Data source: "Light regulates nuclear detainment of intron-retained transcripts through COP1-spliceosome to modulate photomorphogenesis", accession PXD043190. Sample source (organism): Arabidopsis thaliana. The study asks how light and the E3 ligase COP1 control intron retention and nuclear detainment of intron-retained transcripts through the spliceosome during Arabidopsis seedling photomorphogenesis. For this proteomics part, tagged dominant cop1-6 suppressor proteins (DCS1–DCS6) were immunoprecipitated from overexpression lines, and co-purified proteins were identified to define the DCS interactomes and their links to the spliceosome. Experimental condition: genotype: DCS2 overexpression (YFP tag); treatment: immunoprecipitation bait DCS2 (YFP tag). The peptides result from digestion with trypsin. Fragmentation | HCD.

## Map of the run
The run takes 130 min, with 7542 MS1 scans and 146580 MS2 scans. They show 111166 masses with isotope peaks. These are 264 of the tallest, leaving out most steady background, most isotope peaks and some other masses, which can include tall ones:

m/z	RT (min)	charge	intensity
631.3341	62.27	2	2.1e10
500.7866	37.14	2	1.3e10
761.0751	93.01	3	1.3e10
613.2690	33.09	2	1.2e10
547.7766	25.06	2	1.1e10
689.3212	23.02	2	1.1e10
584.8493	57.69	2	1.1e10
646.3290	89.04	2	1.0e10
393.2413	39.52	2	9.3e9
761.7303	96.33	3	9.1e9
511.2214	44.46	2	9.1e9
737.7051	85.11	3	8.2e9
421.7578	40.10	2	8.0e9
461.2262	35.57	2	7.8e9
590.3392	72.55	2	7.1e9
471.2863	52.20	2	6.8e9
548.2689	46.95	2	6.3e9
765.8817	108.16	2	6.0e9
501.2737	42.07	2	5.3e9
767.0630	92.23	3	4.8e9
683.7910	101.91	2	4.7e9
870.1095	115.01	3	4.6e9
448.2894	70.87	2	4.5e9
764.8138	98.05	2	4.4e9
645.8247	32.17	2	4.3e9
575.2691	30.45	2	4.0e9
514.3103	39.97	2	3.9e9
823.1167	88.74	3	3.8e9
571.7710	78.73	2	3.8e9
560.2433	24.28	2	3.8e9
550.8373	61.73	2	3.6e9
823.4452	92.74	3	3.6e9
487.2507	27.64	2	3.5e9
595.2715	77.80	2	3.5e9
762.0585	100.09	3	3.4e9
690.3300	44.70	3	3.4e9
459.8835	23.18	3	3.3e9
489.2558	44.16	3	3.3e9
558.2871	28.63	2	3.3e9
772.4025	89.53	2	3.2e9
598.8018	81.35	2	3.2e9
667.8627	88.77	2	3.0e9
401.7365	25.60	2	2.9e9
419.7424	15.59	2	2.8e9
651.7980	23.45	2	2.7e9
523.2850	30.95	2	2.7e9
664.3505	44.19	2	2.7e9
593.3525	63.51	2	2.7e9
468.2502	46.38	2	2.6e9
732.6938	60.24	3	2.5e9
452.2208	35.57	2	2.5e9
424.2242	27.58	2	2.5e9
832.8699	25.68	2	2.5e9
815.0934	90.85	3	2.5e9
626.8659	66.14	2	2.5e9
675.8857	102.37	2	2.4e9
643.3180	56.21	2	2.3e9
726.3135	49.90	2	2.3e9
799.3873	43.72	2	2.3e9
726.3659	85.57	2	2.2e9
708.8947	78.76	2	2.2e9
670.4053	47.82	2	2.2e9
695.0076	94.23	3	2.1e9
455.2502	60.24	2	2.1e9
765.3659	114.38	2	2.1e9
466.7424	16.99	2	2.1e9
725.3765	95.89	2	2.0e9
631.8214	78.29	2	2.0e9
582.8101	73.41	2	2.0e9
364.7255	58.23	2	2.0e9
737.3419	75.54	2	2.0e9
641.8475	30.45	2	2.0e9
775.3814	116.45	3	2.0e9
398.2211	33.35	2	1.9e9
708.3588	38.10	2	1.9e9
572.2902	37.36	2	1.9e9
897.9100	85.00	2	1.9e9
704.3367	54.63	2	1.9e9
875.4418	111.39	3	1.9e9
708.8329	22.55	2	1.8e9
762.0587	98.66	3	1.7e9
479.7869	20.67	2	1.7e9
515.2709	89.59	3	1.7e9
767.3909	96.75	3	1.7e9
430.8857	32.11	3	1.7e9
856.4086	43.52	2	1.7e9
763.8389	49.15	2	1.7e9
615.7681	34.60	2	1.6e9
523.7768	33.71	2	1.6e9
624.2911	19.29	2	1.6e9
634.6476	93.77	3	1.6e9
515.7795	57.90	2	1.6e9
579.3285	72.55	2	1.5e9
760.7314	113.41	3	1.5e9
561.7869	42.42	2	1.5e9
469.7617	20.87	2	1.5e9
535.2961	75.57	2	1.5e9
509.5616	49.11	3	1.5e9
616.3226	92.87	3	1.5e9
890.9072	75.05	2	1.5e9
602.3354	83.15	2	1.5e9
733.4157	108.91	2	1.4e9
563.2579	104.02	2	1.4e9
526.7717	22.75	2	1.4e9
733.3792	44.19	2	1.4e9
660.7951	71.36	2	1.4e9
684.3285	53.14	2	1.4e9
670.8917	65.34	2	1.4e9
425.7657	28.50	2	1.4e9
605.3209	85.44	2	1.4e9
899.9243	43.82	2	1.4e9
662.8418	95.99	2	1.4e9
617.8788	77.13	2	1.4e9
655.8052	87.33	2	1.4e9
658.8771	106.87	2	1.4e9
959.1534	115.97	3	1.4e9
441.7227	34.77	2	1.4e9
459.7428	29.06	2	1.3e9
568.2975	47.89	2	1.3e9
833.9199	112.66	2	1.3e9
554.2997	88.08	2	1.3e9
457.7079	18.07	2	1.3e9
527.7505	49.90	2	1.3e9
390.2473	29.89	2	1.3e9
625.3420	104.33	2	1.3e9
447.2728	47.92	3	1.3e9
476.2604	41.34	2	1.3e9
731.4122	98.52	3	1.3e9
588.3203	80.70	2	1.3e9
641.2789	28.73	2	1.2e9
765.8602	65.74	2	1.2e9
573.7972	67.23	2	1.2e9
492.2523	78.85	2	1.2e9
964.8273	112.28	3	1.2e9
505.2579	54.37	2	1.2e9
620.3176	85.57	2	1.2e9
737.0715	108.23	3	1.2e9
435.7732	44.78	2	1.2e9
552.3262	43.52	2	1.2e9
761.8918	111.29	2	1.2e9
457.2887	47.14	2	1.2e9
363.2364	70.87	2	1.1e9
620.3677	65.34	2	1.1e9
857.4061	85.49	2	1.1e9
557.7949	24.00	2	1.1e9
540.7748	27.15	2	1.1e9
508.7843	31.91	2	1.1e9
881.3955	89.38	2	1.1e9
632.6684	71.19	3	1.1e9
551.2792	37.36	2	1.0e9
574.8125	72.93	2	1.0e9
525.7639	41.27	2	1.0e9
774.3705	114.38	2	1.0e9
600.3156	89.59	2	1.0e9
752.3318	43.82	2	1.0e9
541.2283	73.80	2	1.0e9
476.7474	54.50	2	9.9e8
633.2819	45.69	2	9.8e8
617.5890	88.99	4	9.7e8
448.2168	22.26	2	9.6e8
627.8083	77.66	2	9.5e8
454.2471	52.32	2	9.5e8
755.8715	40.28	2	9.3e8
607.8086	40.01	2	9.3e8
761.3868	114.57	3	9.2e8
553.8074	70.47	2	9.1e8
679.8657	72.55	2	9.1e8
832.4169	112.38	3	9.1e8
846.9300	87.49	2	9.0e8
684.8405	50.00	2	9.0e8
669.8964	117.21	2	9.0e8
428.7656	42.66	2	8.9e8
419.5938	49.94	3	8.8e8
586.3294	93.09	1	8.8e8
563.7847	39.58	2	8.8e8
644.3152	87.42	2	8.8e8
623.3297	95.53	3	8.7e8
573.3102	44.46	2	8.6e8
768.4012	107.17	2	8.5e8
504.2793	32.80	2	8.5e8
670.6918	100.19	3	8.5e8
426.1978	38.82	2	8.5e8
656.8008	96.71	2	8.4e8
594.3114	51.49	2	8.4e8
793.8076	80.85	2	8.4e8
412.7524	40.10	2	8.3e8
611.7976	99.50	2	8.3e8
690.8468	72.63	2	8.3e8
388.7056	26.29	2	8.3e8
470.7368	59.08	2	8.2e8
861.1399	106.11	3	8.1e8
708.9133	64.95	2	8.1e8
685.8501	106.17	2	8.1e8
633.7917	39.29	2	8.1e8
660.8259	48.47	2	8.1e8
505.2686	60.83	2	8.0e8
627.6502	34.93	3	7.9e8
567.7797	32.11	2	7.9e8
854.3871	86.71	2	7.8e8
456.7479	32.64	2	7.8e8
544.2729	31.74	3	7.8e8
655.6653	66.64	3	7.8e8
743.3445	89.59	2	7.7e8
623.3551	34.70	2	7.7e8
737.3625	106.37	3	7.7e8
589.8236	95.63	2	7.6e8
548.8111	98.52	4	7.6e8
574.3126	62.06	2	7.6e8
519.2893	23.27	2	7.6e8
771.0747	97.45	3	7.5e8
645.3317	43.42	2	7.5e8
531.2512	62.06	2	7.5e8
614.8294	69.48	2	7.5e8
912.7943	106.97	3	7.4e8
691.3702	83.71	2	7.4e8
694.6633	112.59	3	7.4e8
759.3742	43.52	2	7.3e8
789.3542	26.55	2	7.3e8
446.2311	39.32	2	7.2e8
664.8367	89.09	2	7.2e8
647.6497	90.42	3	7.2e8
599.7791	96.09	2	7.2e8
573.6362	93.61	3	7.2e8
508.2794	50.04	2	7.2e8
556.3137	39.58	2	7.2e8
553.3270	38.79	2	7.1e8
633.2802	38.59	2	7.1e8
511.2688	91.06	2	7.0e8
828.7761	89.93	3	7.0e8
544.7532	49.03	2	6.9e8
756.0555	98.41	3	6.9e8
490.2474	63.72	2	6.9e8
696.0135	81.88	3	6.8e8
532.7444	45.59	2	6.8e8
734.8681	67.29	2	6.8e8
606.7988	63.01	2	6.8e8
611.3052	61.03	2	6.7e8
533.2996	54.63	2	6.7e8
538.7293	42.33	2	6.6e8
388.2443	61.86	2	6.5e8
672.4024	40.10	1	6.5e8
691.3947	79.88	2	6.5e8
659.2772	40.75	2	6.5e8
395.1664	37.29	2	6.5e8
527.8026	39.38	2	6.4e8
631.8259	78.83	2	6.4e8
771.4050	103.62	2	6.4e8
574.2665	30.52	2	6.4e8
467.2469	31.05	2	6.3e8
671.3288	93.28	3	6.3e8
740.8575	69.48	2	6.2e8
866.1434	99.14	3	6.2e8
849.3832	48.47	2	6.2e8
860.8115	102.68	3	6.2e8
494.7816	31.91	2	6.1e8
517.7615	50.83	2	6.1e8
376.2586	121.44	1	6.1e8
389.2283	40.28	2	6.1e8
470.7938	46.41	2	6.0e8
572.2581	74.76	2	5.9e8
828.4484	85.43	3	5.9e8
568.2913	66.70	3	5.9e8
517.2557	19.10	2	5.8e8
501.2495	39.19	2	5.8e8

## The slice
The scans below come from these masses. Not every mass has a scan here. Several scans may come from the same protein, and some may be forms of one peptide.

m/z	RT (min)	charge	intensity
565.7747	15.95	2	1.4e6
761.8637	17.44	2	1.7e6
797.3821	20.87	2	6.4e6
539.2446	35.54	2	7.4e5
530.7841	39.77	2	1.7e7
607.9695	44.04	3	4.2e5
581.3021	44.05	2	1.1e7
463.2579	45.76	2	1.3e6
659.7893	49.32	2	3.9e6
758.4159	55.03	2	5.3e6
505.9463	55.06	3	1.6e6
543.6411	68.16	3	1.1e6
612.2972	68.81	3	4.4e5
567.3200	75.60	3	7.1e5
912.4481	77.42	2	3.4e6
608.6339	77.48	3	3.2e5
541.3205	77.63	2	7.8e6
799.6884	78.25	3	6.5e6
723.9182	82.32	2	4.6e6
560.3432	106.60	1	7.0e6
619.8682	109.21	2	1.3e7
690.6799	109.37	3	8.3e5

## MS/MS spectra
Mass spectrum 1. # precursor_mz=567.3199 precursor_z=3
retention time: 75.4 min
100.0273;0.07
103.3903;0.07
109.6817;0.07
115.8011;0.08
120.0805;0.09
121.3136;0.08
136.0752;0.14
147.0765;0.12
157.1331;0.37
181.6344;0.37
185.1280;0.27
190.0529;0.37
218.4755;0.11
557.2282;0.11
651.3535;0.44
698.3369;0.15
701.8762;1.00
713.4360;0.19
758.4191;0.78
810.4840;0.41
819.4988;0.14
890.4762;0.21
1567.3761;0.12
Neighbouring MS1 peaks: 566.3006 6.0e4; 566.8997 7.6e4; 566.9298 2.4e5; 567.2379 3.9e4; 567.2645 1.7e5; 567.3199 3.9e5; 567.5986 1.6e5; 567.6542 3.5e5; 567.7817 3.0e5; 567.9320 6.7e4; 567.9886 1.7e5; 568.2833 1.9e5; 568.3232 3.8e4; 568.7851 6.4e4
Ion assignments: 136.0752 -> Y immonium, 157.1331 -> a2, 185.1280 -> b2, 651.3535 -> y12++, 701.8762 -> y13++, 713.4360 -> y7, 758.4191 -> y14++, 810.4840 -> y8, 890.4762 -> b8
Putative peptide: ALLTGYRDPPAGISIR
Confidence: strong, 90%
From: Cytochrome c1 1, heme protein, mitochondrial (CYC1-1, Q9LK29) (or a close relative)

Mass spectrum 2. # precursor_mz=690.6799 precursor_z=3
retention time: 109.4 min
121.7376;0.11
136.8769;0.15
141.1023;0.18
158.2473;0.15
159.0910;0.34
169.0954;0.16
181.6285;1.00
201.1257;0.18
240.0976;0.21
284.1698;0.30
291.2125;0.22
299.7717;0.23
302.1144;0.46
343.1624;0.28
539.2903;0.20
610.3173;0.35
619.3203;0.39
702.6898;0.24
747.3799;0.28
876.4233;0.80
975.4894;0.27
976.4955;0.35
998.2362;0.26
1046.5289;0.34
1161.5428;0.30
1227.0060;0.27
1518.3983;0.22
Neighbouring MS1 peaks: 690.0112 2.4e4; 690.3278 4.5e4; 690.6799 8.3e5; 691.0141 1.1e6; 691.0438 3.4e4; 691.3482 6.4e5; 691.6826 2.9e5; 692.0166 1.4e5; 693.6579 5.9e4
Ion assignments: 141.1023 -> a2, 159.0910 -> W immonium, 169.0954 -> b2, 284.1698 -> y2, 302.1144 -> WD internal, 343.1624 -> DNI internal, 610.3173 -> b6, 619.3203 -> y5, 747.3799 -> y6, 876.4233 -> y7, 975.4894 -> y8, 1046.5289 -> y9, 1161.5428 -> y10
Putative peptide: APVDNILWDAVEQTYAHK
Confidence: very strong, 99%
From: 1-deoxy-D-xylulose-5-phosphate synthase (AT9943_LOCUS18884, A0A7G2FCV2)

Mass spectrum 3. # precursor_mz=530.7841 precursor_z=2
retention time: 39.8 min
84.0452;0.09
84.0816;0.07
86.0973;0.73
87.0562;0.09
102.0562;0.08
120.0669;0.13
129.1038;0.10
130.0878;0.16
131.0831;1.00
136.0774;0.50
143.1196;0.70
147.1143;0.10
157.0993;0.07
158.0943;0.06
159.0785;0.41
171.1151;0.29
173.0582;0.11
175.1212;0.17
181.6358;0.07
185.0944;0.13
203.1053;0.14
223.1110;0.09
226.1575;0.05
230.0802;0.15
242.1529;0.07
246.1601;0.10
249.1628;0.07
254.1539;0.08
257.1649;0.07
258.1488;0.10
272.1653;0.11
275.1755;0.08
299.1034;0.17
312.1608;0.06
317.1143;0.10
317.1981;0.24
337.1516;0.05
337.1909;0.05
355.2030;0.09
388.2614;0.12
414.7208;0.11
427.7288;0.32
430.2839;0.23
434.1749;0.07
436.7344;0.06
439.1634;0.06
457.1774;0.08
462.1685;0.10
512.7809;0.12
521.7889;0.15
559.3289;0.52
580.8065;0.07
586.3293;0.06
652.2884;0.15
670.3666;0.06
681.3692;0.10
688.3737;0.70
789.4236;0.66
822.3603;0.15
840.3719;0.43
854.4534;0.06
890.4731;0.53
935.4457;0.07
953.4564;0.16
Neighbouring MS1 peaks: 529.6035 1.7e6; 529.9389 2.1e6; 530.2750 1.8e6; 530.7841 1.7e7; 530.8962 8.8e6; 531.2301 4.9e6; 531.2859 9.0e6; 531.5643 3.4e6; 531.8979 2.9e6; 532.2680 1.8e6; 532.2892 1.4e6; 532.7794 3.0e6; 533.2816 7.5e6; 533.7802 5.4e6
Ion assignments: 84.0452 -> E-H2O immonium, 86.0973 -> L/I immonium, 102.0562 -> E immonium, 143.1196 -> a2, 158.0943 -> y1-NH3, 171.1151 -> b2, 175.1212 -> y1, 185.0944 -> TT-H2O internal, 203.1053 -> TT internal, 246.1601 -> y2, 254.1539 -> b3-H2O, 272.1653 -> b3, 317.1981 -> y3, 355.2030 -> b4-H2O, 430.2839 -> y4, 436.7344 -> y8-H2O++, 521.7889 -> prec-H2O++, 559.3289 -> y5, 670.3666 -> y6-H2O, 688.3737 -> y6, 789.4236 -> y7, 890.4731 -> y8
Putative peptide: GLTTEELAAR
Confidence: very strong, 99%
From: Syntaxin-71 (SYP71, Q9SF29)

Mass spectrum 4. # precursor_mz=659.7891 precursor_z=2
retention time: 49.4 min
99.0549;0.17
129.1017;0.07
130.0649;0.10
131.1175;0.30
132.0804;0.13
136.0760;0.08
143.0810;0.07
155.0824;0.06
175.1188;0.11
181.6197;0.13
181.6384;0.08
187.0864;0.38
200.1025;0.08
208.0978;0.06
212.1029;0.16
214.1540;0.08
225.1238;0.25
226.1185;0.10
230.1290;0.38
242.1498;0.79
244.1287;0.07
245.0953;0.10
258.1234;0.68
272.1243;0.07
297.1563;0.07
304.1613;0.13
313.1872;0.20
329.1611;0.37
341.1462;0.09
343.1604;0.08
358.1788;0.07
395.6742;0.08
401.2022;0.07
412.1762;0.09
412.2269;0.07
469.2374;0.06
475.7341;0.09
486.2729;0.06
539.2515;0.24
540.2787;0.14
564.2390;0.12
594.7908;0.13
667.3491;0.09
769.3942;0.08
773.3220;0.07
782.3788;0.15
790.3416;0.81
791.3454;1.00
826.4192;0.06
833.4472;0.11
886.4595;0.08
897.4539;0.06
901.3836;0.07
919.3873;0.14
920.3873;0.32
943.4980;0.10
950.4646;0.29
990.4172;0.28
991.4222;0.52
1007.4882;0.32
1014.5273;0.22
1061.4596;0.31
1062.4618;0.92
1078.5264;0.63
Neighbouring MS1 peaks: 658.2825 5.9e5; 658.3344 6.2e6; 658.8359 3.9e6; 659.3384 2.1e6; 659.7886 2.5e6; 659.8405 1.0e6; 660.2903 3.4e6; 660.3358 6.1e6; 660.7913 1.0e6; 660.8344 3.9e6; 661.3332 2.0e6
Ion assignments: 175.1188 -> y1, 230.1290 -> a2, 258.1234 -> b2, 272.1243 -> AAE internal, 304.1613 -> y2, 329.1611 -> b3, 395.6742 -> y6++, 564.2390 -> y4, 773.3220 -> y6-NH3, 790.3416 -> y6, 919.3873 -> y7, 990.4172 -> y8, 1061.4596 -> y9
Putative peptide: AWAAEPEMEER
Confidence: very strong, 99%
From: Cytochrome c1 1, heme protein, mitochondrial (CYC1-1, Q9LK29)

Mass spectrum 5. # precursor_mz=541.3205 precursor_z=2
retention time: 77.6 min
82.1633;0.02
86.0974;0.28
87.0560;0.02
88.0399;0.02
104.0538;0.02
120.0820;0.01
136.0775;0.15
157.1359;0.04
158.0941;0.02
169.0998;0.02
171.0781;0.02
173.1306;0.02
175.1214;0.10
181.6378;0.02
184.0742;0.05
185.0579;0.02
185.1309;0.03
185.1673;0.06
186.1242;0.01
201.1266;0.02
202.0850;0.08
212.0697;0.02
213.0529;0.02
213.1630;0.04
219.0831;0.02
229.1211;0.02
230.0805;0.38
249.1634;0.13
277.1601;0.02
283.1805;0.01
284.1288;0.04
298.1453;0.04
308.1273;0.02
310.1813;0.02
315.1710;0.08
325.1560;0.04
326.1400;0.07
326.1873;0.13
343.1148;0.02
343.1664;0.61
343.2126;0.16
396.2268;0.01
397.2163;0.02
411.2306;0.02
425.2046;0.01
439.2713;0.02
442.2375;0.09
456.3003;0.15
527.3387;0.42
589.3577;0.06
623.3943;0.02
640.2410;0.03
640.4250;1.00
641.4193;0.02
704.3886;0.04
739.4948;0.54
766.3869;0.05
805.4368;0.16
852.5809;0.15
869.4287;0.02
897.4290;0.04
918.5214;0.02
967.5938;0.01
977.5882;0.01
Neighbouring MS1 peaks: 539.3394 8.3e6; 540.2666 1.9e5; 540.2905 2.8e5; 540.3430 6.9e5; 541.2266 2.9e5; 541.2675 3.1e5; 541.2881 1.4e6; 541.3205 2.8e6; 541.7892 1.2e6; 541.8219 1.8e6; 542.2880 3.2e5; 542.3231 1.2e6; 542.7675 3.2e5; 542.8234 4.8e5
Ion assignments: 86.0974 -> L/I immonium, 87.0560 -> a1, 88.0399 -> D immonium, 157.1359 -> LA-CO internal, 158.0941 -> y1-NH3, 169.0998 -> PA internal, 175.1214 -> y1, 185.1309 -> LA internal, 185.1673 -> LV-CO internal, 201.1266 -> DL-CO internal, 202.0850 -> a2, 212.0697 -> b2-H2O, 213.0529 -> b2-NH3, 213.1630 -> LV internal, 229.1211 -> DL internal, 230.0805 -> b2, 315.1710 -> a3, 325.1560 -> b3-H2O, 326.1400 -> b3-NH3, 326.1873 -> y3-NH3, 343.1664 -> b3, 343.2126 -> y3, 439.2713 -> y4-NH3, 442.2375 -> b4, 456.3003 -> y4, 527.3387 -> y5, 623.3943 -> y6-NH3, 640.4250 -> y6, 739.4948 -> y7, 852.5809 -> y8
Putative peptide: NDLVLALPAR
Confidence: very strong, 99%
From: Syntaxin-71 (SYP71, Q9SF29)
Likely interfering peptide: YLTDGMLLR/2 at m/z 541.29, with 277.1601 -> b2, 589.3577 -> y5, 704.3886 -> y6, 805.4368 -> y7, 918.5214 -> y8

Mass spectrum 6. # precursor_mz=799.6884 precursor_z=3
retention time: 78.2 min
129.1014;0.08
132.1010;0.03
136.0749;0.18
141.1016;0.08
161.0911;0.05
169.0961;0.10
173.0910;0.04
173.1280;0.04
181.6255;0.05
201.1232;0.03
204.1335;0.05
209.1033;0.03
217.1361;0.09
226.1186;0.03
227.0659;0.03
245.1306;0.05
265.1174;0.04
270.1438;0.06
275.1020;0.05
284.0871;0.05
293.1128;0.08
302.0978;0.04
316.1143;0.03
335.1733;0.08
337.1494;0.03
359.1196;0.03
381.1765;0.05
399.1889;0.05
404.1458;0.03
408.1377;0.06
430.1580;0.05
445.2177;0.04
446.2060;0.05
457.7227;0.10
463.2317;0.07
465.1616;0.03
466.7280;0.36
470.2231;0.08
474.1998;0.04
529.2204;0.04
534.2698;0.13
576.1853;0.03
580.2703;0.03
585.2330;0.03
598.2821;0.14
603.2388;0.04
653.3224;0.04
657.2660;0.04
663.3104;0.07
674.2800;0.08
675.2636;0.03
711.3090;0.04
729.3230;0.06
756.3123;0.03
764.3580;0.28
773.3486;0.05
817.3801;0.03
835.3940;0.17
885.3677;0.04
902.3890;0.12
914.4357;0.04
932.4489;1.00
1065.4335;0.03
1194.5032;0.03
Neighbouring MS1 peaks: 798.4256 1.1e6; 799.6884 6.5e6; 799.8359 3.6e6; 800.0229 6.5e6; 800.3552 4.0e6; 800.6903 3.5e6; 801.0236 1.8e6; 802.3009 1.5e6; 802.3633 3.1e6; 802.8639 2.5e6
Ion assignments: 129.1014 -> y1-H2O, 136.0749 -> Y immonium, 141.1016 -> PA-CO internal, 169.0961 -> PA internal, 173.0910 -> AT internal, 204.1335 -> y2, 217.1361 -> a2, 245.1306 -> b2, 265.1174 -> EY-CO internal, 270.1438 -> PAT internal, 275.1020 -> EY-H2O internal, 284.0871 -> EDG-H2O internal, 293.1128 -> EY internal, 302.0978 -> EDG internal, 316.1143 -> DEA internal, 335.1733 -> y3, 359.1196 -> NDE internal, 399.1889 -> PATE internal, 408.1377 -> YED internal, 430.1580 -> NDEA internal, 445.2177 -> y4-H2O, 446.2060 -> y4-NH3, 457.7227 -> y9-H2O++, 463.2317 -> y4, 465.1616 -> YEDG internal, 466.7280 -> y9++, 470.2231 -> PATEA internal, 474.1998 -> b4, 534.2698 -> y5, 585.2330 -> b5-H2O, 598.2821 -> PATEAQ internal, 603.2388 -> b5, 663.3104 -> y6, 674.2800 -> b6, 764.3580 -> y7, 773.3486 -> b7, 817.3801 -> y8-H2O, 835.3940 -> y8, 885.3677 -> b8-NH3, 902.3890 -> b8, 914.4357 -> y9-H2O, 932.4489 -> y9, 1194.5032 -> b10
Putative peptide: MLNDEAVEYEDGVPATEAQMGK
Confidence: very strong, 99%
From: Cytochrome c1 1, heme protein, mitochondrial (CYC1-1, Q9LK29)

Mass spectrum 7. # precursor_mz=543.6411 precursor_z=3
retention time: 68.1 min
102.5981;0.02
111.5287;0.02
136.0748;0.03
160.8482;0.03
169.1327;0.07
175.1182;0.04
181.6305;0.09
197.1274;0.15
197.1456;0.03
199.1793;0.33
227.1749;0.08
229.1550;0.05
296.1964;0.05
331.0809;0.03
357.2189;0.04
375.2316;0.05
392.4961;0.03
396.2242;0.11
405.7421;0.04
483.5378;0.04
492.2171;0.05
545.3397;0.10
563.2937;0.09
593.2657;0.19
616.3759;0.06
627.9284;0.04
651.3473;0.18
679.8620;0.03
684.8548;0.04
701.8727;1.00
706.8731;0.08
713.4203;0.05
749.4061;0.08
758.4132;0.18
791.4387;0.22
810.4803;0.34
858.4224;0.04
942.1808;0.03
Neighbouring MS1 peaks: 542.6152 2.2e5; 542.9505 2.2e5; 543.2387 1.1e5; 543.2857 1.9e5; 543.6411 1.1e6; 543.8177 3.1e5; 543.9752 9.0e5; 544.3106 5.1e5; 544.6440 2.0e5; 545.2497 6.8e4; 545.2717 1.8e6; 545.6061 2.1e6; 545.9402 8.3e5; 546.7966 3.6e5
Against scan 1, this peptide measures about 71.04 Da lighter. Shared peaks include that scan's y7, y8, y12++, y13++ and y14++.
Ion assignments: 136.0748 -> Y immonium, 175.1182 -> y1, 199.1793 -> a2, 227.1749 -> b2, 357.2189 -> y7++, 375.2316 -> y3, 405.7421 -> y8++, 492.2171 -> GYRD internal, 545.3397 -> y5, 616.3759 -> y6, 651.3473 -> y12++, 701.8727 -> y13++, 713.4203 -> y7, 749.4061 -> y14-H2O++, 758.4132 -> y14++, 810.4803 -> y8
Putative peptide: LLTGYRDPPAGISIR
Confidence: very strong, 99%
From: Cytochrome c1 1, heme protein, mitochondrial (CYC1-1, Q9LK29) (or a close relative)

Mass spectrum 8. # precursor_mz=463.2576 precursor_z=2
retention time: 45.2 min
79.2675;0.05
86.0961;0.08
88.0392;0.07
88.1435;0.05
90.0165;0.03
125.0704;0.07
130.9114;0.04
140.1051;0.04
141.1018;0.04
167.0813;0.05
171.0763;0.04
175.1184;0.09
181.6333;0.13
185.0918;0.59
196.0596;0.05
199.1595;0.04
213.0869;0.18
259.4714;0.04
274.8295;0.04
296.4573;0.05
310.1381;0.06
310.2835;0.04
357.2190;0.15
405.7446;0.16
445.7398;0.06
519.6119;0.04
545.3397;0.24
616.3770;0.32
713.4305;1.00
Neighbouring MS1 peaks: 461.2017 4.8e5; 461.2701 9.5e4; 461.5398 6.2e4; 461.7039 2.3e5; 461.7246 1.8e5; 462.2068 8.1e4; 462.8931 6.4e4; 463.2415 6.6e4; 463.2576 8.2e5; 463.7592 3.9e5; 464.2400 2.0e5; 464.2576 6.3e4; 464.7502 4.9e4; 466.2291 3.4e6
Against scan 7, this peptide measures about 703.40 Da lighter. The peaks in common include scan 7's y1, y5, y6, y7, y7++ and y8++.
Ion assignments: 86.0961 -> L/I immonium, 88.0392 -> a1, 175.1184 -> y1, 185.0918 -> a2, 213.0869 -> b2, 310.1381 -> b3, 357.2190 -> y7++, 405.7446 -> y8++, 545.3397 -> y5, 616.3770 -> y6, 713.4305 -> y7
Putative peptide: DPPAGISIR
Confidence: very strong, 99%
From: Cytochrome c1 1, heme protein, mitochondrial (CYC1-1, Q9LK29) (or a close relative)

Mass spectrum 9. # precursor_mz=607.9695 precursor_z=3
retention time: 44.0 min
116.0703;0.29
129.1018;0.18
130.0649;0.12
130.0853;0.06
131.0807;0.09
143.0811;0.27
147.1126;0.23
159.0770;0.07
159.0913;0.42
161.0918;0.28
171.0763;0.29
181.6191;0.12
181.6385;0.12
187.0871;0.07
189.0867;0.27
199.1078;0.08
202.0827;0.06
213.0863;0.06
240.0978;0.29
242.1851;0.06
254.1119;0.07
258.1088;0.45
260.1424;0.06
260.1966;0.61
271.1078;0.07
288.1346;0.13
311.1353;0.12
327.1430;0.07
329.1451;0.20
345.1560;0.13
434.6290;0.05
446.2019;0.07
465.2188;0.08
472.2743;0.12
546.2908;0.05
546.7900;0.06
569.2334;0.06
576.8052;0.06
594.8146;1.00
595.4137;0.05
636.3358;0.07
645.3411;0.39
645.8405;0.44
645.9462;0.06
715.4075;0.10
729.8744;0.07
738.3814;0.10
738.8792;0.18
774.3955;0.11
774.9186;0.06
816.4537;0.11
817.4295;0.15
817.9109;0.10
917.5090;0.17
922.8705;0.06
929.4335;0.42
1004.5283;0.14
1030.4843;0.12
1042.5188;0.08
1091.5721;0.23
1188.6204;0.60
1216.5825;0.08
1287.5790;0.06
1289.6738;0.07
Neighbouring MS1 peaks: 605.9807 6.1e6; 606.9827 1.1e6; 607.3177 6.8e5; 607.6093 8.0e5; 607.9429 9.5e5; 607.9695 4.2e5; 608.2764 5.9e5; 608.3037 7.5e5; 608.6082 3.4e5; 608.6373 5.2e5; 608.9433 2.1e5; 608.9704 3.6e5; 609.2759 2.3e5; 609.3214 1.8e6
Ion assignments: 129.1018 -> y1-H2O, 130.0853 -> y1-NH3, 131.0807 -> SA-CO internal, 147.1126 -> y1, 159.0770 -> SA internal, 159.0913 -> W immonium, 161.0918 -> a2, 171.0763 -> b2-H2O, 189.0867 -> b2, 199.1078 -> TP internal, 213.0863 -> PD internal, 242.1851 -> y2-H2O, 258.1088 -> b3-H2O, 260.1966 -> y2, 288.1346 -> WT internal, 327.1430 -> SAW-H2O internal, 329.1451 -> b4-H2O, 345.1560 -> SAW internal, 446.2019 -> TSAW internal, 472.2743 -> y4, 546.2908 -> y10++, 546.7900 -> y10++ M+1, 594.8146 -> y11++, 636.3358 -> y12-H2O++, 645.3411 -> y12++, 645.8405 -> y12++ M+1, 715.4075 -> y6, 729.8744 -> y13-NH3++, 738.3814 -> y13++, 738.8792 -> y13++ M+1, 816.4537 -> y7, 917.5090 -> y8, 1004.5283 -> y9, 1091.5721 -> y10, 1188.6204 -> y11, 1289.6738 -> y12
Putative peptide: STSAWTPSSTTSRPDIK
Confidence: very strong, 99%
From: Syntaxin-71 (SYP71, Q9SF29)

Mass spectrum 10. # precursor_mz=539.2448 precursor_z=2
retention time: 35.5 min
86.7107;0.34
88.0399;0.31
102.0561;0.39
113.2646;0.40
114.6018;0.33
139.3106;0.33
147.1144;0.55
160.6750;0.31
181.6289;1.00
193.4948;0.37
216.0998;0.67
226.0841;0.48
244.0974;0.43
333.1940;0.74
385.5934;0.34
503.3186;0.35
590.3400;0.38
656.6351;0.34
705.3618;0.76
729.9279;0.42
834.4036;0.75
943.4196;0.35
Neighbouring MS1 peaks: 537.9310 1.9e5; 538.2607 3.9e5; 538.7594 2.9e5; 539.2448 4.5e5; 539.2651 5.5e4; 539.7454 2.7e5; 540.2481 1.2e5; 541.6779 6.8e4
Ion assignments: 88.0399 -> D immonium, 102.0561 -> E immonium, 147.1144 -> y1, 216.0998 -> a2, 226.0841 -> b2-H2O, 244.0974 -> b2, 333.1940 -> y2, 590.3400 -> y5, 705.3618 -> y6, 834.4036 -> y7
Putative peptide: NEEDSGIWK
Confidence: very strong, 99%
From: Probable methyltransferase PMT25 (At2g34300, Q0WT31)

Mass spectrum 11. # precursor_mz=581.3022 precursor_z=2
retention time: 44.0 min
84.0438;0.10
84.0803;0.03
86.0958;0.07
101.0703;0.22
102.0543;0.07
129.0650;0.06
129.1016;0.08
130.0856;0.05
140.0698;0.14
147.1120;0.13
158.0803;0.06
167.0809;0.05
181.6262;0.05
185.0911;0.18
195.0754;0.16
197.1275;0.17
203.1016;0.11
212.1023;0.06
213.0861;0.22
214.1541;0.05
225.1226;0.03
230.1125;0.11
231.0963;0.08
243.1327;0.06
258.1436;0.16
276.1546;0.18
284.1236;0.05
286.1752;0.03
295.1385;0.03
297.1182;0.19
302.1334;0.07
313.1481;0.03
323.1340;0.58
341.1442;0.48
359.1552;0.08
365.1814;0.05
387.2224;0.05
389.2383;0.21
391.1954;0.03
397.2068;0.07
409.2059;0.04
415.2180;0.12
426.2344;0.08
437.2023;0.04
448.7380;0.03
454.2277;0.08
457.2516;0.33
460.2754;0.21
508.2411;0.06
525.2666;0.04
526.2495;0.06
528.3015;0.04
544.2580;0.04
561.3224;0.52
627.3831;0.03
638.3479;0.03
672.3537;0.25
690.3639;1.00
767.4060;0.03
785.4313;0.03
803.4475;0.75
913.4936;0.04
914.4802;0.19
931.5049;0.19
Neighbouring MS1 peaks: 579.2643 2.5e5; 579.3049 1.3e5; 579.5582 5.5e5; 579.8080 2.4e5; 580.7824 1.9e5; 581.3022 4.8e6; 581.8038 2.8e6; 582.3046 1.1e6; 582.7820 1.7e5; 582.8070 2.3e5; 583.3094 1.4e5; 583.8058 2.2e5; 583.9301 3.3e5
Ion assignments: 84.0438 -> E-H2O immonium, 84.0803 -> K-NH3 immonium, 86.0958 -> L/I immonium, 101.0703 -> Q immonium, 102.0543 -> a1, 129.1016 -> y1-H2O, 130.0856 -> y1-NH3, 147.1120 -> y1, 203.1016 -> a2, 212.1023 -> TQ-H2O internal, 213.0861 -> b2-H2O, 225.1226 -> IE-H2O internal, 230.1125 -> TQ internal, 231.0963 -> b2, 243.1327 -> IE internal, 258.1436 -> y2-H2O, 276.1546 -> y2, 284.1236 -> ETA-H2O internal, 286.1752 -> TAL internal, 302.1334 -> ETA internal, 341.1442 -> b3-H2O, 359.1552 -> b3, 389.2383 -> y3, 415.2180 -> IETA internal, 454.2277 -> b4-H2O, 457.2516 -> y8-H2O++, 460.2754 -> y4, 561.3224 -> y5, 672.3537 -> y6-H2O, 690.3639 -> y6, 785.4313 -> y7-H2O, 803.4475 -> y7, 913.4936 -> y8-H2O, 914.4802 -> y8-NH3, 931.5049 -> y8
Putative peptide: ETQIETALEK
Confidence: very strong, 99%
From: Syntaxin-71 (SYP71, Q9SF29)

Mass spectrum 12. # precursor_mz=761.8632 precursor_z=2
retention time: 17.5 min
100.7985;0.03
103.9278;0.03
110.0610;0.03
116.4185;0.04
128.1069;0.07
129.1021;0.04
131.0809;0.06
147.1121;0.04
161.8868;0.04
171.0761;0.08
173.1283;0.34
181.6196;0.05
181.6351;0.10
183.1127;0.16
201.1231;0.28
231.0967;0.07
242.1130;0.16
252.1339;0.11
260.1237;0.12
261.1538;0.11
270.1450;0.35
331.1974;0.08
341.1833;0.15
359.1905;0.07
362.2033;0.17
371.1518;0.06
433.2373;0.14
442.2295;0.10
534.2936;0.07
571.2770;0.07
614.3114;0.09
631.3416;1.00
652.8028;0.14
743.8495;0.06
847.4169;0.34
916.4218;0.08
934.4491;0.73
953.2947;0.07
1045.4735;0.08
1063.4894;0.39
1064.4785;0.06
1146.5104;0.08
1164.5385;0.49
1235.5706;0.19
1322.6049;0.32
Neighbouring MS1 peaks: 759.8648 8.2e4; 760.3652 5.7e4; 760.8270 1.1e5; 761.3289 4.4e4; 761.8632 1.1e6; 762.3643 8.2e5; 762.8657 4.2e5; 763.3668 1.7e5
Ion assignments: 129.1021 -> y1-H2O, 147.1121 -> y1, 173.1283 -> a2, 183.1127 -> b2-H2O, 201.1231 -> b2, 231.0967 -> TE internal, 242.1130 -> TSA-H2O internal, 260.1237 -> TSA internal, 261.1538 -> y2, 270.1450 -> b3-H2O, 331.1974 -> a4, 341.1833 -> b4-H2O, 359.1905 -> b4, 362.2033 -> y3, 433.2373 -> y4, 442.2295 -> b5-H2O, 534.2936 -> y5, 571.2770 -> b6-H2O, 614.3114 -> y6-NH3, 631.3416 -> y6, 652.8028 -> y13-H2O++, 847.4169 -> y8, 916.4218 -> y9-H2O, 934.4491 -> y9, 1045.4735 -> y10-H2O, 1063.4894 -> y10, 1146.5104 -> y11-H2O, 1164.5385 -> y11, 1235.5706 -> y12, 1322.6049 -> y13
Putative peptide: VTSATESSEPTATNK
Confidence: very strong, 99%
From: DM2 domain-containing protein (At2g14880, A0A5S9WY68)

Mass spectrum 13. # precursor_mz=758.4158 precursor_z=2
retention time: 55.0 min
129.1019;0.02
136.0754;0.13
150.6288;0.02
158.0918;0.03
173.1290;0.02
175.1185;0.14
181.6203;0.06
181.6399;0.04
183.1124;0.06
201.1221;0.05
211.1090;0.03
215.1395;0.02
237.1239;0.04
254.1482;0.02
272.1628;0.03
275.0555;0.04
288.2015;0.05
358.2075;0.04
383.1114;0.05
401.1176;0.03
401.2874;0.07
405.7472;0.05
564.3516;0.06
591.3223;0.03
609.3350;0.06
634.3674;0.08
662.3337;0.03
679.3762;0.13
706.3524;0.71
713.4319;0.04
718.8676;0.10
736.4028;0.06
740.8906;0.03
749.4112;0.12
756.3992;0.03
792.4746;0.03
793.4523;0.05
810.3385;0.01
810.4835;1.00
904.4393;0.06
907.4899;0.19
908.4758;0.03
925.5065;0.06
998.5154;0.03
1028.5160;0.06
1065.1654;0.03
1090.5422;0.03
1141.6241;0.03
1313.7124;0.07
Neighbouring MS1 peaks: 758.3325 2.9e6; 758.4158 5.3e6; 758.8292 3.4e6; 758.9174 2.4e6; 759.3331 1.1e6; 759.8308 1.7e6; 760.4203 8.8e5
Against scan 7, this peptide measures about 113.08 Da lighter. The peaks in common include scan 7's y1, y7, y8 and y8++.
Ion assignments: 136.0754 -> Y immonium, 158.0918 -> y1-NH3, 173.1290 -> IS-CO internal, 175.1185 -> y1, 183.1124 -> IS-H2O internal, 201.1221 -> IS internal, 215.1395 -> b2, 254.1482 -> b3-H2O, 272.1628 -> b3, 288.2015 -> y2, 358.2075 -> y3-NH3, 405.7472 -> y8++, 591.3223 -> b5, 706.3524 -> b6, 713.4319 -> y7, 749.4112 -> prec-H2O++, 792.4746 -> y8-H2O, 793.4523 -> y8-NH3, 810.4835 -> y8, 907.4899 -> y9-H2O, 908.4758 -> y9-NH3, 925.5065 -> y9, 1028.5160 -> b10
Putative peptide: LTGYRDPPAGISIR
Confidence: very strong, 99%
From: Cytochrome c1 1, heme protein, mitochondrial (CYC1-1, Q9LK29) (or a close relative)

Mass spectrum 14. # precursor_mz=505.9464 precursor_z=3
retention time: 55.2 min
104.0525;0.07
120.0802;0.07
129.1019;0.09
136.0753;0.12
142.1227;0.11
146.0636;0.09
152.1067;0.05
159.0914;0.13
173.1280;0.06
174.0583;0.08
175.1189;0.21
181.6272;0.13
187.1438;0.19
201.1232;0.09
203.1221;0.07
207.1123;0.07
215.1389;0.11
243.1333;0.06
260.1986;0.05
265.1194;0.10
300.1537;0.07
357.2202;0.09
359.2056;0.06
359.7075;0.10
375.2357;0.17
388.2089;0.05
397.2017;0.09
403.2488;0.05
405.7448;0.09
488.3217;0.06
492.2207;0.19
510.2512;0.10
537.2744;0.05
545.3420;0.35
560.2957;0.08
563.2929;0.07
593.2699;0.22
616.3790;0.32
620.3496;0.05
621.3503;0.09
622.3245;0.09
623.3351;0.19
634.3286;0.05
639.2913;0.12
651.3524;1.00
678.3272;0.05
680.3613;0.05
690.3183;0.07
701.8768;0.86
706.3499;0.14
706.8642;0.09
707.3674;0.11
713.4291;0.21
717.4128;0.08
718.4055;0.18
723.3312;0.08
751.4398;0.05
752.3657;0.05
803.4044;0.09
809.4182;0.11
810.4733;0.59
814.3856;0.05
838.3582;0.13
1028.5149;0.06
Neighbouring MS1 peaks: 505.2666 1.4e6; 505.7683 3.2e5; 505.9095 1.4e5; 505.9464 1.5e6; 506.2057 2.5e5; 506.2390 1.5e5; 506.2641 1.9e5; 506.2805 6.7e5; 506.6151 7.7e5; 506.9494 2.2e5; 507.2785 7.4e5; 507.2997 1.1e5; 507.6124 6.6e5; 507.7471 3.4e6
Same neutral mass as scan 13, at another charge and at about the same time. The peaks in common include that scan's b2, b6, b10, y1, y7, y8 and y8++.
Ion assignments: 136.0753 -> Y immonium, 173.1280 -> IS-CO internal, 175.1189 -> y1, 187.1438 -> a2, 201.1232 -> IS internal, 215.1389 -> b2, 357.2202 -> y7++, 375.2357 -> y3, 405.7448 -> y8++, 488.3217 -> y4, 492.2207 -> GYRD internal, 545.3420 -> y5, 616.3790 -> y6, 651.3524 -> y12++, 701.8768 -> y13++, 706.3499 -> b6, 713.4291 -> y7, 803.4044 -> b7, 810.4733 -> y8, 1028.5149 -> b10
Putative peptide: LTGYRDPPAGISIR
Confidence: very strong, 99%
From: Cytochrome c1 1, heme protein, mitochondrial (CYC1-1, Q9LK29) (or a close relative)

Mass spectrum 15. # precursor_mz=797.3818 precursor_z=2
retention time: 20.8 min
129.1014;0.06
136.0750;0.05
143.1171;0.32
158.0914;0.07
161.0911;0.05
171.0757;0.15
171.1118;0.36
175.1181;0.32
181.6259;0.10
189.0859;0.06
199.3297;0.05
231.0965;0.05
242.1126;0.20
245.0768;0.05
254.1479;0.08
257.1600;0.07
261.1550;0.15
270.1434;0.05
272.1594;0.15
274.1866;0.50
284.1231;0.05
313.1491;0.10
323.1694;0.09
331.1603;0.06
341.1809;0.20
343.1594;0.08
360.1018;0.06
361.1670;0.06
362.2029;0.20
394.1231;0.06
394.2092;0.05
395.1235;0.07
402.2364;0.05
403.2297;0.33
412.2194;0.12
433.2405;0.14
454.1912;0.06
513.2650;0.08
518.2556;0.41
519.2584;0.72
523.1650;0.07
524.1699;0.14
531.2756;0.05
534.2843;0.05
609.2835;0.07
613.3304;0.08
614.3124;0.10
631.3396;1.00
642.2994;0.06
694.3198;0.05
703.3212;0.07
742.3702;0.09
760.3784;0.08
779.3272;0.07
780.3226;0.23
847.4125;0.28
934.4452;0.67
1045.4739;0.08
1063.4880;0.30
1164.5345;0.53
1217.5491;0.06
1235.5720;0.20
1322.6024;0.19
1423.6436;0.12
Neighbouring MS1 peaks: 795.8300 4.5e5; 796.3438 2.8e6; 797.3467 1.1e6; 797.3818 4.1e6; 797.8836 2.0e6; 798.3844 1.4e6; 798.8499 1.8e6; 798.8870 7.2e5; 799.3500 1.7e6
Against scan 12, this peptide measures about 71.04 Da heavier. The peaks in common include scan 12's y5, y6, y8, y9, y10, y11, y12 and y13. Shifted by that mass: that scan's b2 to 272.1594 (b3 here).
Ion assignments: 129.1014 -> y1-H2O, 143.1171 -> a2, 161.0911 -> TS-CO internal, 171.0757 -> TS-H2O internal, 171.1118 -> b2, 189.0859 -> TS internal, 231.0965 -> TE internal, 254.1479 -> b3-H2O, 261.1550 -> y2, 270.1434 -> PTA internal, 272.1594 -> b3, 341.1809 -> b4-H2O, 362.2029 -> y3, 412.2194 -> b5-H2O, 433.2405 -> y4, 513.2650 -> b6-H2O, 531.2756 -> b6, 534.2843 -> y5, 609.2835 -> y12-H2O++, 613.3304 -> y6-H2O, 614.3124 -> y6-NH3, 631.3396 -> y6, 703.3212 -> y14-H2O++, 742.3702 -> y7-H2O, 760.3784 -> y7, 847.4125 -> y8, 934.4452 -> y9, 1045.4739 -> y10-H2O, 1063.4880 -> y10, 1164.5345 -> y11, 1235.5720 -> y12, 1322.6024 -> y13, 1423.6436 -> y14
Putative peptide: AVTSATESSEPTATNK
Confidence: very strong, 99%
From: DM2 domain-containing protein (At2g14880, A0A5S9WY68)

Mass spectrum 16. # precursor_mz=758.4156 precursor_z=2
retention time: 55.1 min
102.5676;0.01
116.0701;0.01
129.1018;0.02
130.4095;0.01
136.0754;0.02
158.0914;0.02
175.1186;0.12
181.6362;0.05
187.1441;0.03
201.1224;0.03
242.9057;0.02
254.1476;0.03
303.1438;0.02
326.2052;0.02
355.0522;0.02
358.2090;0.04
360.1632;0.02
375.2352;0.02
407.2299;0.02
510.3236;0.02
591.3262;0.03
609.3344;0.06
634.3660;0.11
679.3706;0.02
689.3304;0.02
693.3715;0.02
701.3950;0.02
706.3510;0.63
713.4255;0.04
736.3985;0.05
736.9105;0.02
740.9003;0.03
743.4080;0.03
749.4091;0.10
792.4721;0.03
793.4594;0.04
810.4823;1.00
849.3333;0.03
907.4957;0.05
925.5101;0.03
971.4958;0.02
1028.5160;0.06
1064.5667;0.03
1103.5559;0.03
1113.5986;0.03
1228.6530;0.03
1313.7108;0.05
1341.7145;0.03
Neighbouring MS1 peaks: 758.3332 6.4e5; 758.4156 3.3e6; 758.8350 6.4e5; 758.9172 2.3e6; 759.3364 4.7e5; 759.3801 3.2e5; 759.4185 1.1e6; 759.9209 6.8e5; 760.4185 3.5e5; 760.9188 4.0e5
The same precursor as scan 13 and at about the same time. The peaks in common include that scan's b5, b6, b10, y1, y7, y8 and y9.
Ion assignments: 136.0754 -> Y immonium, 158.0914 -> y1-NH3, 175.1186 -> y1, 187.1441 -> a2, 201.1224 -> IS internal, 254.1476 -> b3-H2O, 358.2090 -> y3-NH3, 375.2352 -> y3, 591.3262 -> b5, 689.3304 -> b6-NH3, 706.3510 -> b6, 713.4255 -> y7, 749.4091 -> prec-H2O++, 792.4721 -> y8-H2O, 793.4594 -> y8-NH3, 810.4823 -> y8, 907.4957 -> y9-H2O, 925.5101 -> y9, 971.4958 -> b9, 1028.5160 -> b10, 1341.7145 -> b13
Putative peptide: LTGYRDPPAGISIR
Confidence: very strong, 99%
From: Cytochrome c1 1, heme protein, mitochondrial (CYC1-1, Q9LK29) (or a close relative)

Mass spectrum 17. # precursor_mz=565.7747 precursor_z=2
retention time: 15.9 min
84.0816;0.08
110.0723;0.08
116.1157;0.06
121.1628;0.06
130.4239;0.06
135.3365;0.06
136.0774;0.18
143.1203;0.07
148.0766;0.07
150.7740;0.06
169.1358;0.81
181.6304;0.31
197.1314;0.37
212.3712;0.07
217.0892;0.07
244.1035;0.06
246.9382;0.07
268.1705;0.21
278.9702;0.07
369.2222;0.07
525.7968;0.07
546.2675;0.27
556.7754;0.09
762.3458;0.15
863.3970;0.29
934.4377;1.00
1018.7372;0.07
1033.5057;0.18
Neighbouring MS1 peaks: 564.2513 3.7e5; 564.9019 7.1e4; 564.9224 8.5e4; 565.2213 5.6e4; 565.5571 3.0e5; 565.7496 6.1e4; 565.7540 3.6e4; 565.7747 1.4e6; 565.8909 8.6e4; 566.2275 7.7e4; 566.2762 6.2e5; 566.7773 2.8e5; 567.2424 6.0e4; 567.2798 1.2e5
Ion assignments: 169.1358 -> a2, 197.1314 -> b2, 268.1705 -> b3, 369.2222 -> b4, 546.2675 -> y5, 556.7754 -> prec-H2O++, 762.3458 -> y7, 863.3970 -> y8, 934.4377 -> y9, 1033.5057 -> y10
Putative peptide: PVATTDAGENR
Confidence: very strong, 99%
From: Alpha/beta-Hydrolases superfamily protein (At3g10840, A4IJ41)

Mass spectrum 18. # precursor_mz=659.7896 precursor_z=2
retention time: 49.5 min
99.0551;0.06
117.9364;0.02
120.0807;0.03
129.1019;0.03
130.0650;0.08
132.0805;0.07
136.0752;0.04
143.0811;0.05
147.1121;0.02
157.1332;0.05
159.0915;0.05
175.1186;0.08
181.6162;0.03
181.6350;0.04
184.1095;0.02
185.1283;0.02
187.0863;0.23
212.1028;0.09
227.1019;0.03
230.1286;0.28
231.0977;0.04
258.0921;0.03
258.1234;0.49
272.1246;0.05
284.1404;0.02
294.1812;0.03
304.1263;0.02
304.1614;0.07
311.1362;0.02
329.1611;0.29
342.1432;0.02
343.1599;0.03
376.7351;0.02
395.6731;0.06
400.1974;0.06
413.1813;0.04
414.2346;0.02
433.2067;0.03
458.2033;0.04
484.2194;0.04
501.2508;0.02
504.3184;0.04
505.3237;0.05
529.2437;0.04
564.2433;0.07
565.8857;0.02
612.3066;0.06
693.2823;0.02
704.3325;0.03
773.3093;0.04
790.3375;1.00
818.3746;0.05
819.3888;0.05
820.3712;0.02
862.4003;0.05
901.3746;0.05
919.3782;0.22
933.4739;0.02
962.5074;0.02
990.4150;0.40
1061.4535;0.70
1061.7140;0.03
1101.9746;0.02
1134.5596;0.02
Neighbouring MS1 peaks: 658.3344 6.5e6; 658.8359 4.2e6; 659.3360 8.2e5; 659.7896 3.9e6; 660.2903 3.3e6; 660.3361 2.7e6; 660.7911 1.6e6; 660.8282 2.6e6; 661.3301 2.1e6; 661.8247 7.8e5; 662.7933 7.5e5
Same precursor as scan 4 and at about the same time. Recurring here: that scan's y1, y2, y4, y6, y6++, y7, y8 and y9.
Ion assignments: 143.0811 -> AA internal, 159.0915 -> W immonium, 175.1186 -> y1, 227.1019 -> EP internal, 230.1286 -> a2, 258.1234 -> b2, 272.1246 -> AAE internal, 304.1614 -> y2, 329.1611 -> b3, 395.6731 -> y6++, 400.1974 -> b4, 433.2067 -> y3, 458.2033 -> WAAE internal, 529.2437 -> b5, 564.2433 -> y4, 693.2823 -> y5, 773.3093 -> y6-NH3, 790.3375 -> y6, 901.3746 -> y7-H2O, 919.3782 -> y7, 990.4150 -> y8, 1061.4535 -> y9
Putative peptide: AWAAEPEMEER
Confidence: very strong, 99%
From: Cytochrome c1 1, heme protein, mitochondrial (CYC1-1, Q9LK29)

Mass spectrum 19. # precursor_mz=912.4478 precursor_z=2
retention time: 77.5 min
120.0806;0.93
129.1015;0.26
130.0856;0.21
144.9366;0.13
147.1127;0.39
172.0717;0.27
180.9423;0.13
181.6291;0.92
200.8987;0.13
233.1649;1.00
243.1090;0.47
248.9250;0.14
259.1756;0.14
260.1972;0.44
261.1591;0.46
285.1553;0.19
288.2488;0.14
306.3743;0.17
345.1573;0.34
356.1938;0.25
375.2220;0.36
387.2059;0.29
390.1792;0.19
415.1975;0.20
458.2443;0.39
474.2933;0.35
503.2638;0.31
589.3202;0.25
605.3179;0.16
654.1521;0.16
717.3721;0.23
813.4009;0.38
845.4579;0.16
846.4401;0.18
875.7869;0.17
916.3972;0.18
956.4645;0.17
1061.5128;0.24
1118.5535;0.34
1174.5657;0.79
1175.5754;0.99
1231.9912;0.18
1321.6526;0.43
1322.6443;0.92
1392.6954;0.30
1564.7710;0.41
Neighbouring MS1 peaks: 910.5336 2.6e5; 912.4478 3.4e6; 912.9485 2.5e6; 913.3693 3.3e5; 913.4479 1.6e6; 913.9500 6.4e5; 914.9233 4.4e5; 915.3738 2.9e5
Ion assignments: 120.0806 -> F immonium, 129.1015 -> y1-H2O, 130.0856 -> y1-NH3, 147.1127 -> y1, 172.0717 -> GN internal, 233.1649 -> a2, 243.1090 -> GNA internal, 260.1972 -> y2, 261.1591 -> b2, 285.1553 -> LGN internal, 356.1938 -> LGNA internal, 375.2220 -> y3, 390.1792 -> GNAF internal, 415.1975 -> b4-NH3, 474.2933 -> y4, 503.2638 -> b5, 589.3202 -> y5, 717.3721 -> y6, 956.4645 -> y8-NH3, 1174.5657 -> y11, 1175.5754 -> y11 M+1, 1321.6526 -> y12, 1392.6954 -> y13
Putative peptide: FLGNAFGGSQQQDVDLK
Confidence: very strong, 99%
From: Alpha/beta-Hydrolases superfamily protein (At3g10840, A4IJ41)

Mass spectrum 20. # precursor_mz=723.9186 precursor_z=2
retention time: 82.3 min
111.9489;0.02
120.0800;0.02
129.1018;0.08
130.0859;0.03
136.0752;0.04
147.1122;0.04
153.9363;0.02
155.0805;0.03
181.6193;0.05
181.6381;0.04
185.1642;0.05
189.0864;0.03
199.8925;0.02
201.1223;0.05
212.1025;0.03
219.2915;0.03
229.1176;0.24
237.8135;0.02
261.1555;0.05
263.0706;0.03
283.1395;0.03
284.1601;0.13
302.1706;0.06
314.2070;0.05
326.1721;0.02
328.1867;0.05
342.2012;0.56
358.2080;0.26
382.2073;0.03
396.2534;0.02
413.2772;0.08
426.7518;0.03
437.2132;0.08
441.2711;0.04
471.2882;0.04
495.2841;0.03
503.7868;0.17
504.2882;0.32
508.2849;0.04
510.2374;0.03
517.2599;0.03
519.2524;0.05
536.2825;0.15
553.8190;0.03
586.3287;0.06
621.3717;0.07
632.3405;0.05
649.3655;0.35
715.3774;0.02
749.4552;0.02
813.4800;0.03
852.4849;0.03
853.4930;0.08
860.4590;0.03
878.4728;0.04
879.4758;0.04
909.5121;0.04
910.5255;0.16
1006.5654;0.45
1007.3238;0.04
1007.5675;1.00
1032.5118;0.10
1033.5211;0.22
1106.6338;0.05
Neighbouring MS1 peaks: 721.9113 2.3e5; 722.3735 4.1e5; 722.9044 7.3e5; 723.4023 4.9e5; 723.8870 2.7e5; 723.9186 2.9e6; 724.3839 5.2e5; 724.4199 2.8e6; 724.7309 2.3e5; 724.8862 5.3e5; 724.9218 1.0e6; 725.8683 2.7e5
Ion assignments: 129.1018 -> y1-H2O, 130.0859 -> y1-NH3, 147.1122 -> y1, 201.1223 -> a2, 212.1025 -> GPG internal, 229.1176 -> b2, 261.1555 -> y2, 283.1395 -> PGQ internal, 314.2070 -> a3, 328.1867 -> DIV internal, 342.2012 -> b3, 358.2080 -> y3, 382.2073 -> PGQV internal, 413.2772 -> a4, 426.7518 -> y8++, 437.2132 -> PGPGQ internal, 441.2711 -> b4, 471.2882 -> y4, 503.7868 -> y10++, 536.2825 -> PGPGQV internal, 852.4849 -> y8, 909.5121 -> y9, 1006.5654 -> y10
Putative peptide: IDIVPGPGQVIPNK
Confidence: very strong, 99%
From: Ras-related protein RABA4a (RABA4A, Q9FJN8)

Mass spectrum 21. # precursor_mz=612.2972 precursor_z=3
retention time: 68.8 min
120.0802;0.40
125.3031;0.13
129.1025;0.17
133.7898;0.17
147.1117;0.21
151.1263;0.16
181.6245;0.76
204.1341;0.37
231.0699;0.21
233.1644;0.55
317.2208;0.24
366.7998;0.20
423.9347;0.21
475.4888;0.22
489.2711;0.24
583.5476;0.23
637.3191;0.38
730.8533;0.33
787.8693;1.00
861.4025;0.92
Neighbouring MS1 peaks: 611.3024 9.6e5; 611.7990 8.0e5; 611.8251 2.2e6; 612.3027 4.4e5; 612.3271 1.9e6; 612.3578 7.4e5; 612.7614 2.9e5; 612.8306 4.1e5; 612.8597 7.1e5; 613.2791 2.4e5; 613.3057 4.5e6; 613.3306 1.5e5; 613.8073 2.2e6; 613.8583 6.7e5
Ion assignments: 120.0802 -> F immonium, 129.1025 -> y1-H2O, 147.1117 -> y1, 204.1341 -> y2, 233.1644 -> a2, 317.2208 -> y3, 489.2711 -> y5, 637.3191 -> y12++, 787.8693 -> y15++, 861.4025 -> y16++
Putative peptide: IFDADDRGEVIDGDLGK
Confidence: strong, 90%
From: Probable glycosyltransferase STELLO2 (STL2, Q9SCN0)

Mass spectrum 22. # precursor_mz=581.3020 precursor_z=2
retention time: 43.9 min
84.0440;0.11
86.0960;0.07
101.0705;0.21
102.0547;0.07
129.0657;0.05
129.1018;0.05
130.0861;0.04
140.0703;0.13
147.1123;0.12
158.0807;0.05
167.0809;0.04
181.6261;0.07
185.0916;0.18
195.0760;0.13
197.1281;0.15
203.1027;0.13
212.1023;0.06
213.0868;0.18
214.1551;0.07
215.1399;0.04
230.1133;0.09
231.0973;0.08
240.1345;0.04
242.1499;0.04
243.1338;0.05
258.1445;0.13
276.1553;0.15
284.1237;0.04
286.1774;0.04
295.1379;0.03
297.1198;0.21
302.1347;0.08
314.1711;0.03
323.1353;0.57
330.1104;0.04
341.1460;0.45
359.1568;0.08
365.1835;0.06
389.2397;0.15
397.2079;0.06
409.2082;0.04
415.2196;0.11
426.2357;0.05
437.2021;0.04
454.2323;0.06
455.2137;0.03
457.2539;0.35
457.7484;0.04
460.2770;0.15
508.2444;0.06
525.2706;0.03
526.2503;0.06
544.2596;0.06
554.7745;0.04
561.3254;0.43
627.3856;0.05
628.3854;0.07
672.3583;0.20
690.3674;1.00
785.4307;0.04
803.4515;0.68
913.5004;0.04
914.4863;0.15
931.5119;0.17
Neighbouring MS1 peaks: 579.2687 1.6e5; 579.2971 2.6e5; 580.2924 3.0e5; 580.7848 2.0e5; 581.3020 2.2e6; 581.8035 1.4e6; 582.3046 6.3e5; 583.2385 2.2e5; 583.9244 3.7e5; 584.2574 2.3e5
Same precursor as scan 11 and at about the same time. The peaks in common include that scan's y1, y2, y3, y4, y5, y6, y7 and y8.
Ion assignments: 84.0440 -> E-H2O immonium, 86.0960 -> L/I immonium, 101.0705 -> Q immonium, 102.0547 -> a1, 129.1018 -> y1-H2O, 130.0861 -> y1-NH3, 147.1123 -> y1, 203.1027 -> a2, 212.1023 -> TQ-H2O internal, 213.0868 -> b2-H2O, 214.1551 -> QI-CO internal, 215.1399 -> IE-CO internal, 230.1133 -> TQ internal, 231.0973 -> b2, 242.1499 -> QI internal, 243.1338 -> IE internal, 258.1445 -> y2-H2O, 276.1553 -> y2, 284.1237 -> ETA-H2O internal, 286.1774 -> TAL internal, 302.1347 -> ETA internal, 314.1711 -> ALE internal, 341.1460 -> b3-H2O, 359.1568 -> b3, 389.2397 -> y3, 415.2196 -> IETA internal, 454.2323 -> b4-H2O, 455.2137 -> b4-NH3, 457.2539 -> y8-H2O++, 457.7484 -> y8-NH3++, 460.2770 -> y4, 561.3254 -> y5, 672.3583 -> y6-H2O, 690.3674 -> y6, 803.4515 -> y7, 913.5004 -> y8-H2O, 914.4863 -> y8-NH3, 931.5119 -> y8
Putative peptide: ETQIETALEK
Confidence: very strong, 99%
From: Syntaxin-71 (SYP71, Q9SF29)

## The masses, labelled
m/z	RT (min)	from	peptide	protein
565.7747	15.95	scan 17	PVATTDAGENR	Alpha/beta-Hydrolases superfamily protein (A4IJ41)
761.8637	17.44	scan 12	VTSATESSEPTATNK	DM2 domain-containing protein (A0A5S9WY68)
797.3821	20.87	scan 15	AVTSATESSEPTATNK	DM2 domain-containing protein (A0A5S9WY68)
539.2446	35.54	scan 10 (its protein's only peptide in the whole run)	NEEDSGIWK	At2g34300 (rests on one peptide)
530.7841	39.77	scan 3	GLTTEELAAR	SYP71
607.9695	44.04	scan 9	STSAWTPSSTTSRPDIK	SYP71
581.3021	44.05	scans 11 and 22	ETQIETALEK	SYP71
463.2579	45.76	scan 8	DPPAGISIR	CYC1-1 (or a close relative)
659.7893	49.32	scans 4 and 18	AWAAEPEMEER	CYC1-1
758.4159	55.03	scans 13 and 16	LTGYRDPPAGISIR	CYC1-1 (or a close relative)
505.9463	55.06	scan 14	LTGYRDPPAGISIR	CYC1-1 (or a close relative)
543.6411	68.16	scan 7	LLTGYRDPPAGISIR	CYC1-1 (or a close relative)
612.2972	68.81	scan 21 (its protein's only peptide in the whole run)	IFDADDRGEVIDGDLGK	STL2 (rests on one peptide)
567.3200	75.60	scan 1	ALLTGYRDPPAGISIR	CYC1-1 (or a close relative)
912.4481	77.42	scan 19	FLGNAFGGSQQQDVDLK	Alpha/beta-Hydrolases superfamily protein (A4IJ41)
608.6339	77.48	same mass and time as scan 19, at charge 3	FLGNAFGGSQQQDVDLK	Alpha/beta-Hydrolases superfamily protein (A4IJ41)
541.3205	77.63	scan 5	NDLVLALPAR	SYP71
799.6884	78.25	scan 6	MLNDEAVEYEDGVPATEAQMGK	CYC1-1
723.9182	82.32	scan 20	IDIVPGPGQVIPNK	RABA4A
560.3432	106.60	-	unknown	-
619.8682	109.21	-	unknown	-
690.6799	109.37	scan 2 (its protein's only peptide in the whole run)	APVDNILWDAVEQTYAHK	1-deoxy-D-xylulose-5-phosphate synthase (A0A7G2FCV2) (rests on one peptide)

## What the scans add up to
- Scans 1, 4, 6, 7, 8, 13, 14, 16 and 18: 6 peptides of Cytochrome c1 1, heme protein, mitochondrial (CYC1-1, Q9LK29). These scans cover residues 195-210, 229-250 and 257-267 of its 307 residues. 4 of the peptides could also come from a close relative.
- Scans 3, 5, 9, 11 and 22: 4 peptides of Syntaxin-71 (SYP71, Q9SF29). These scans cover residues 44-53, 97-116 and 130-146 of its 266 residues.
- Scans 12 and 15: 2 peptides of DM2 domain-containing protein (At2g14880, A0A5S9WY68). These scans cover residues 44-59 of its 141 residues.
- Scans 17 and 19: 2 peptides of Alpha/beta-Hydrolases superfamily protein (At3g10840, A4IJ41). These scans cover residues 251-261 and 444-460 of its 466 residues.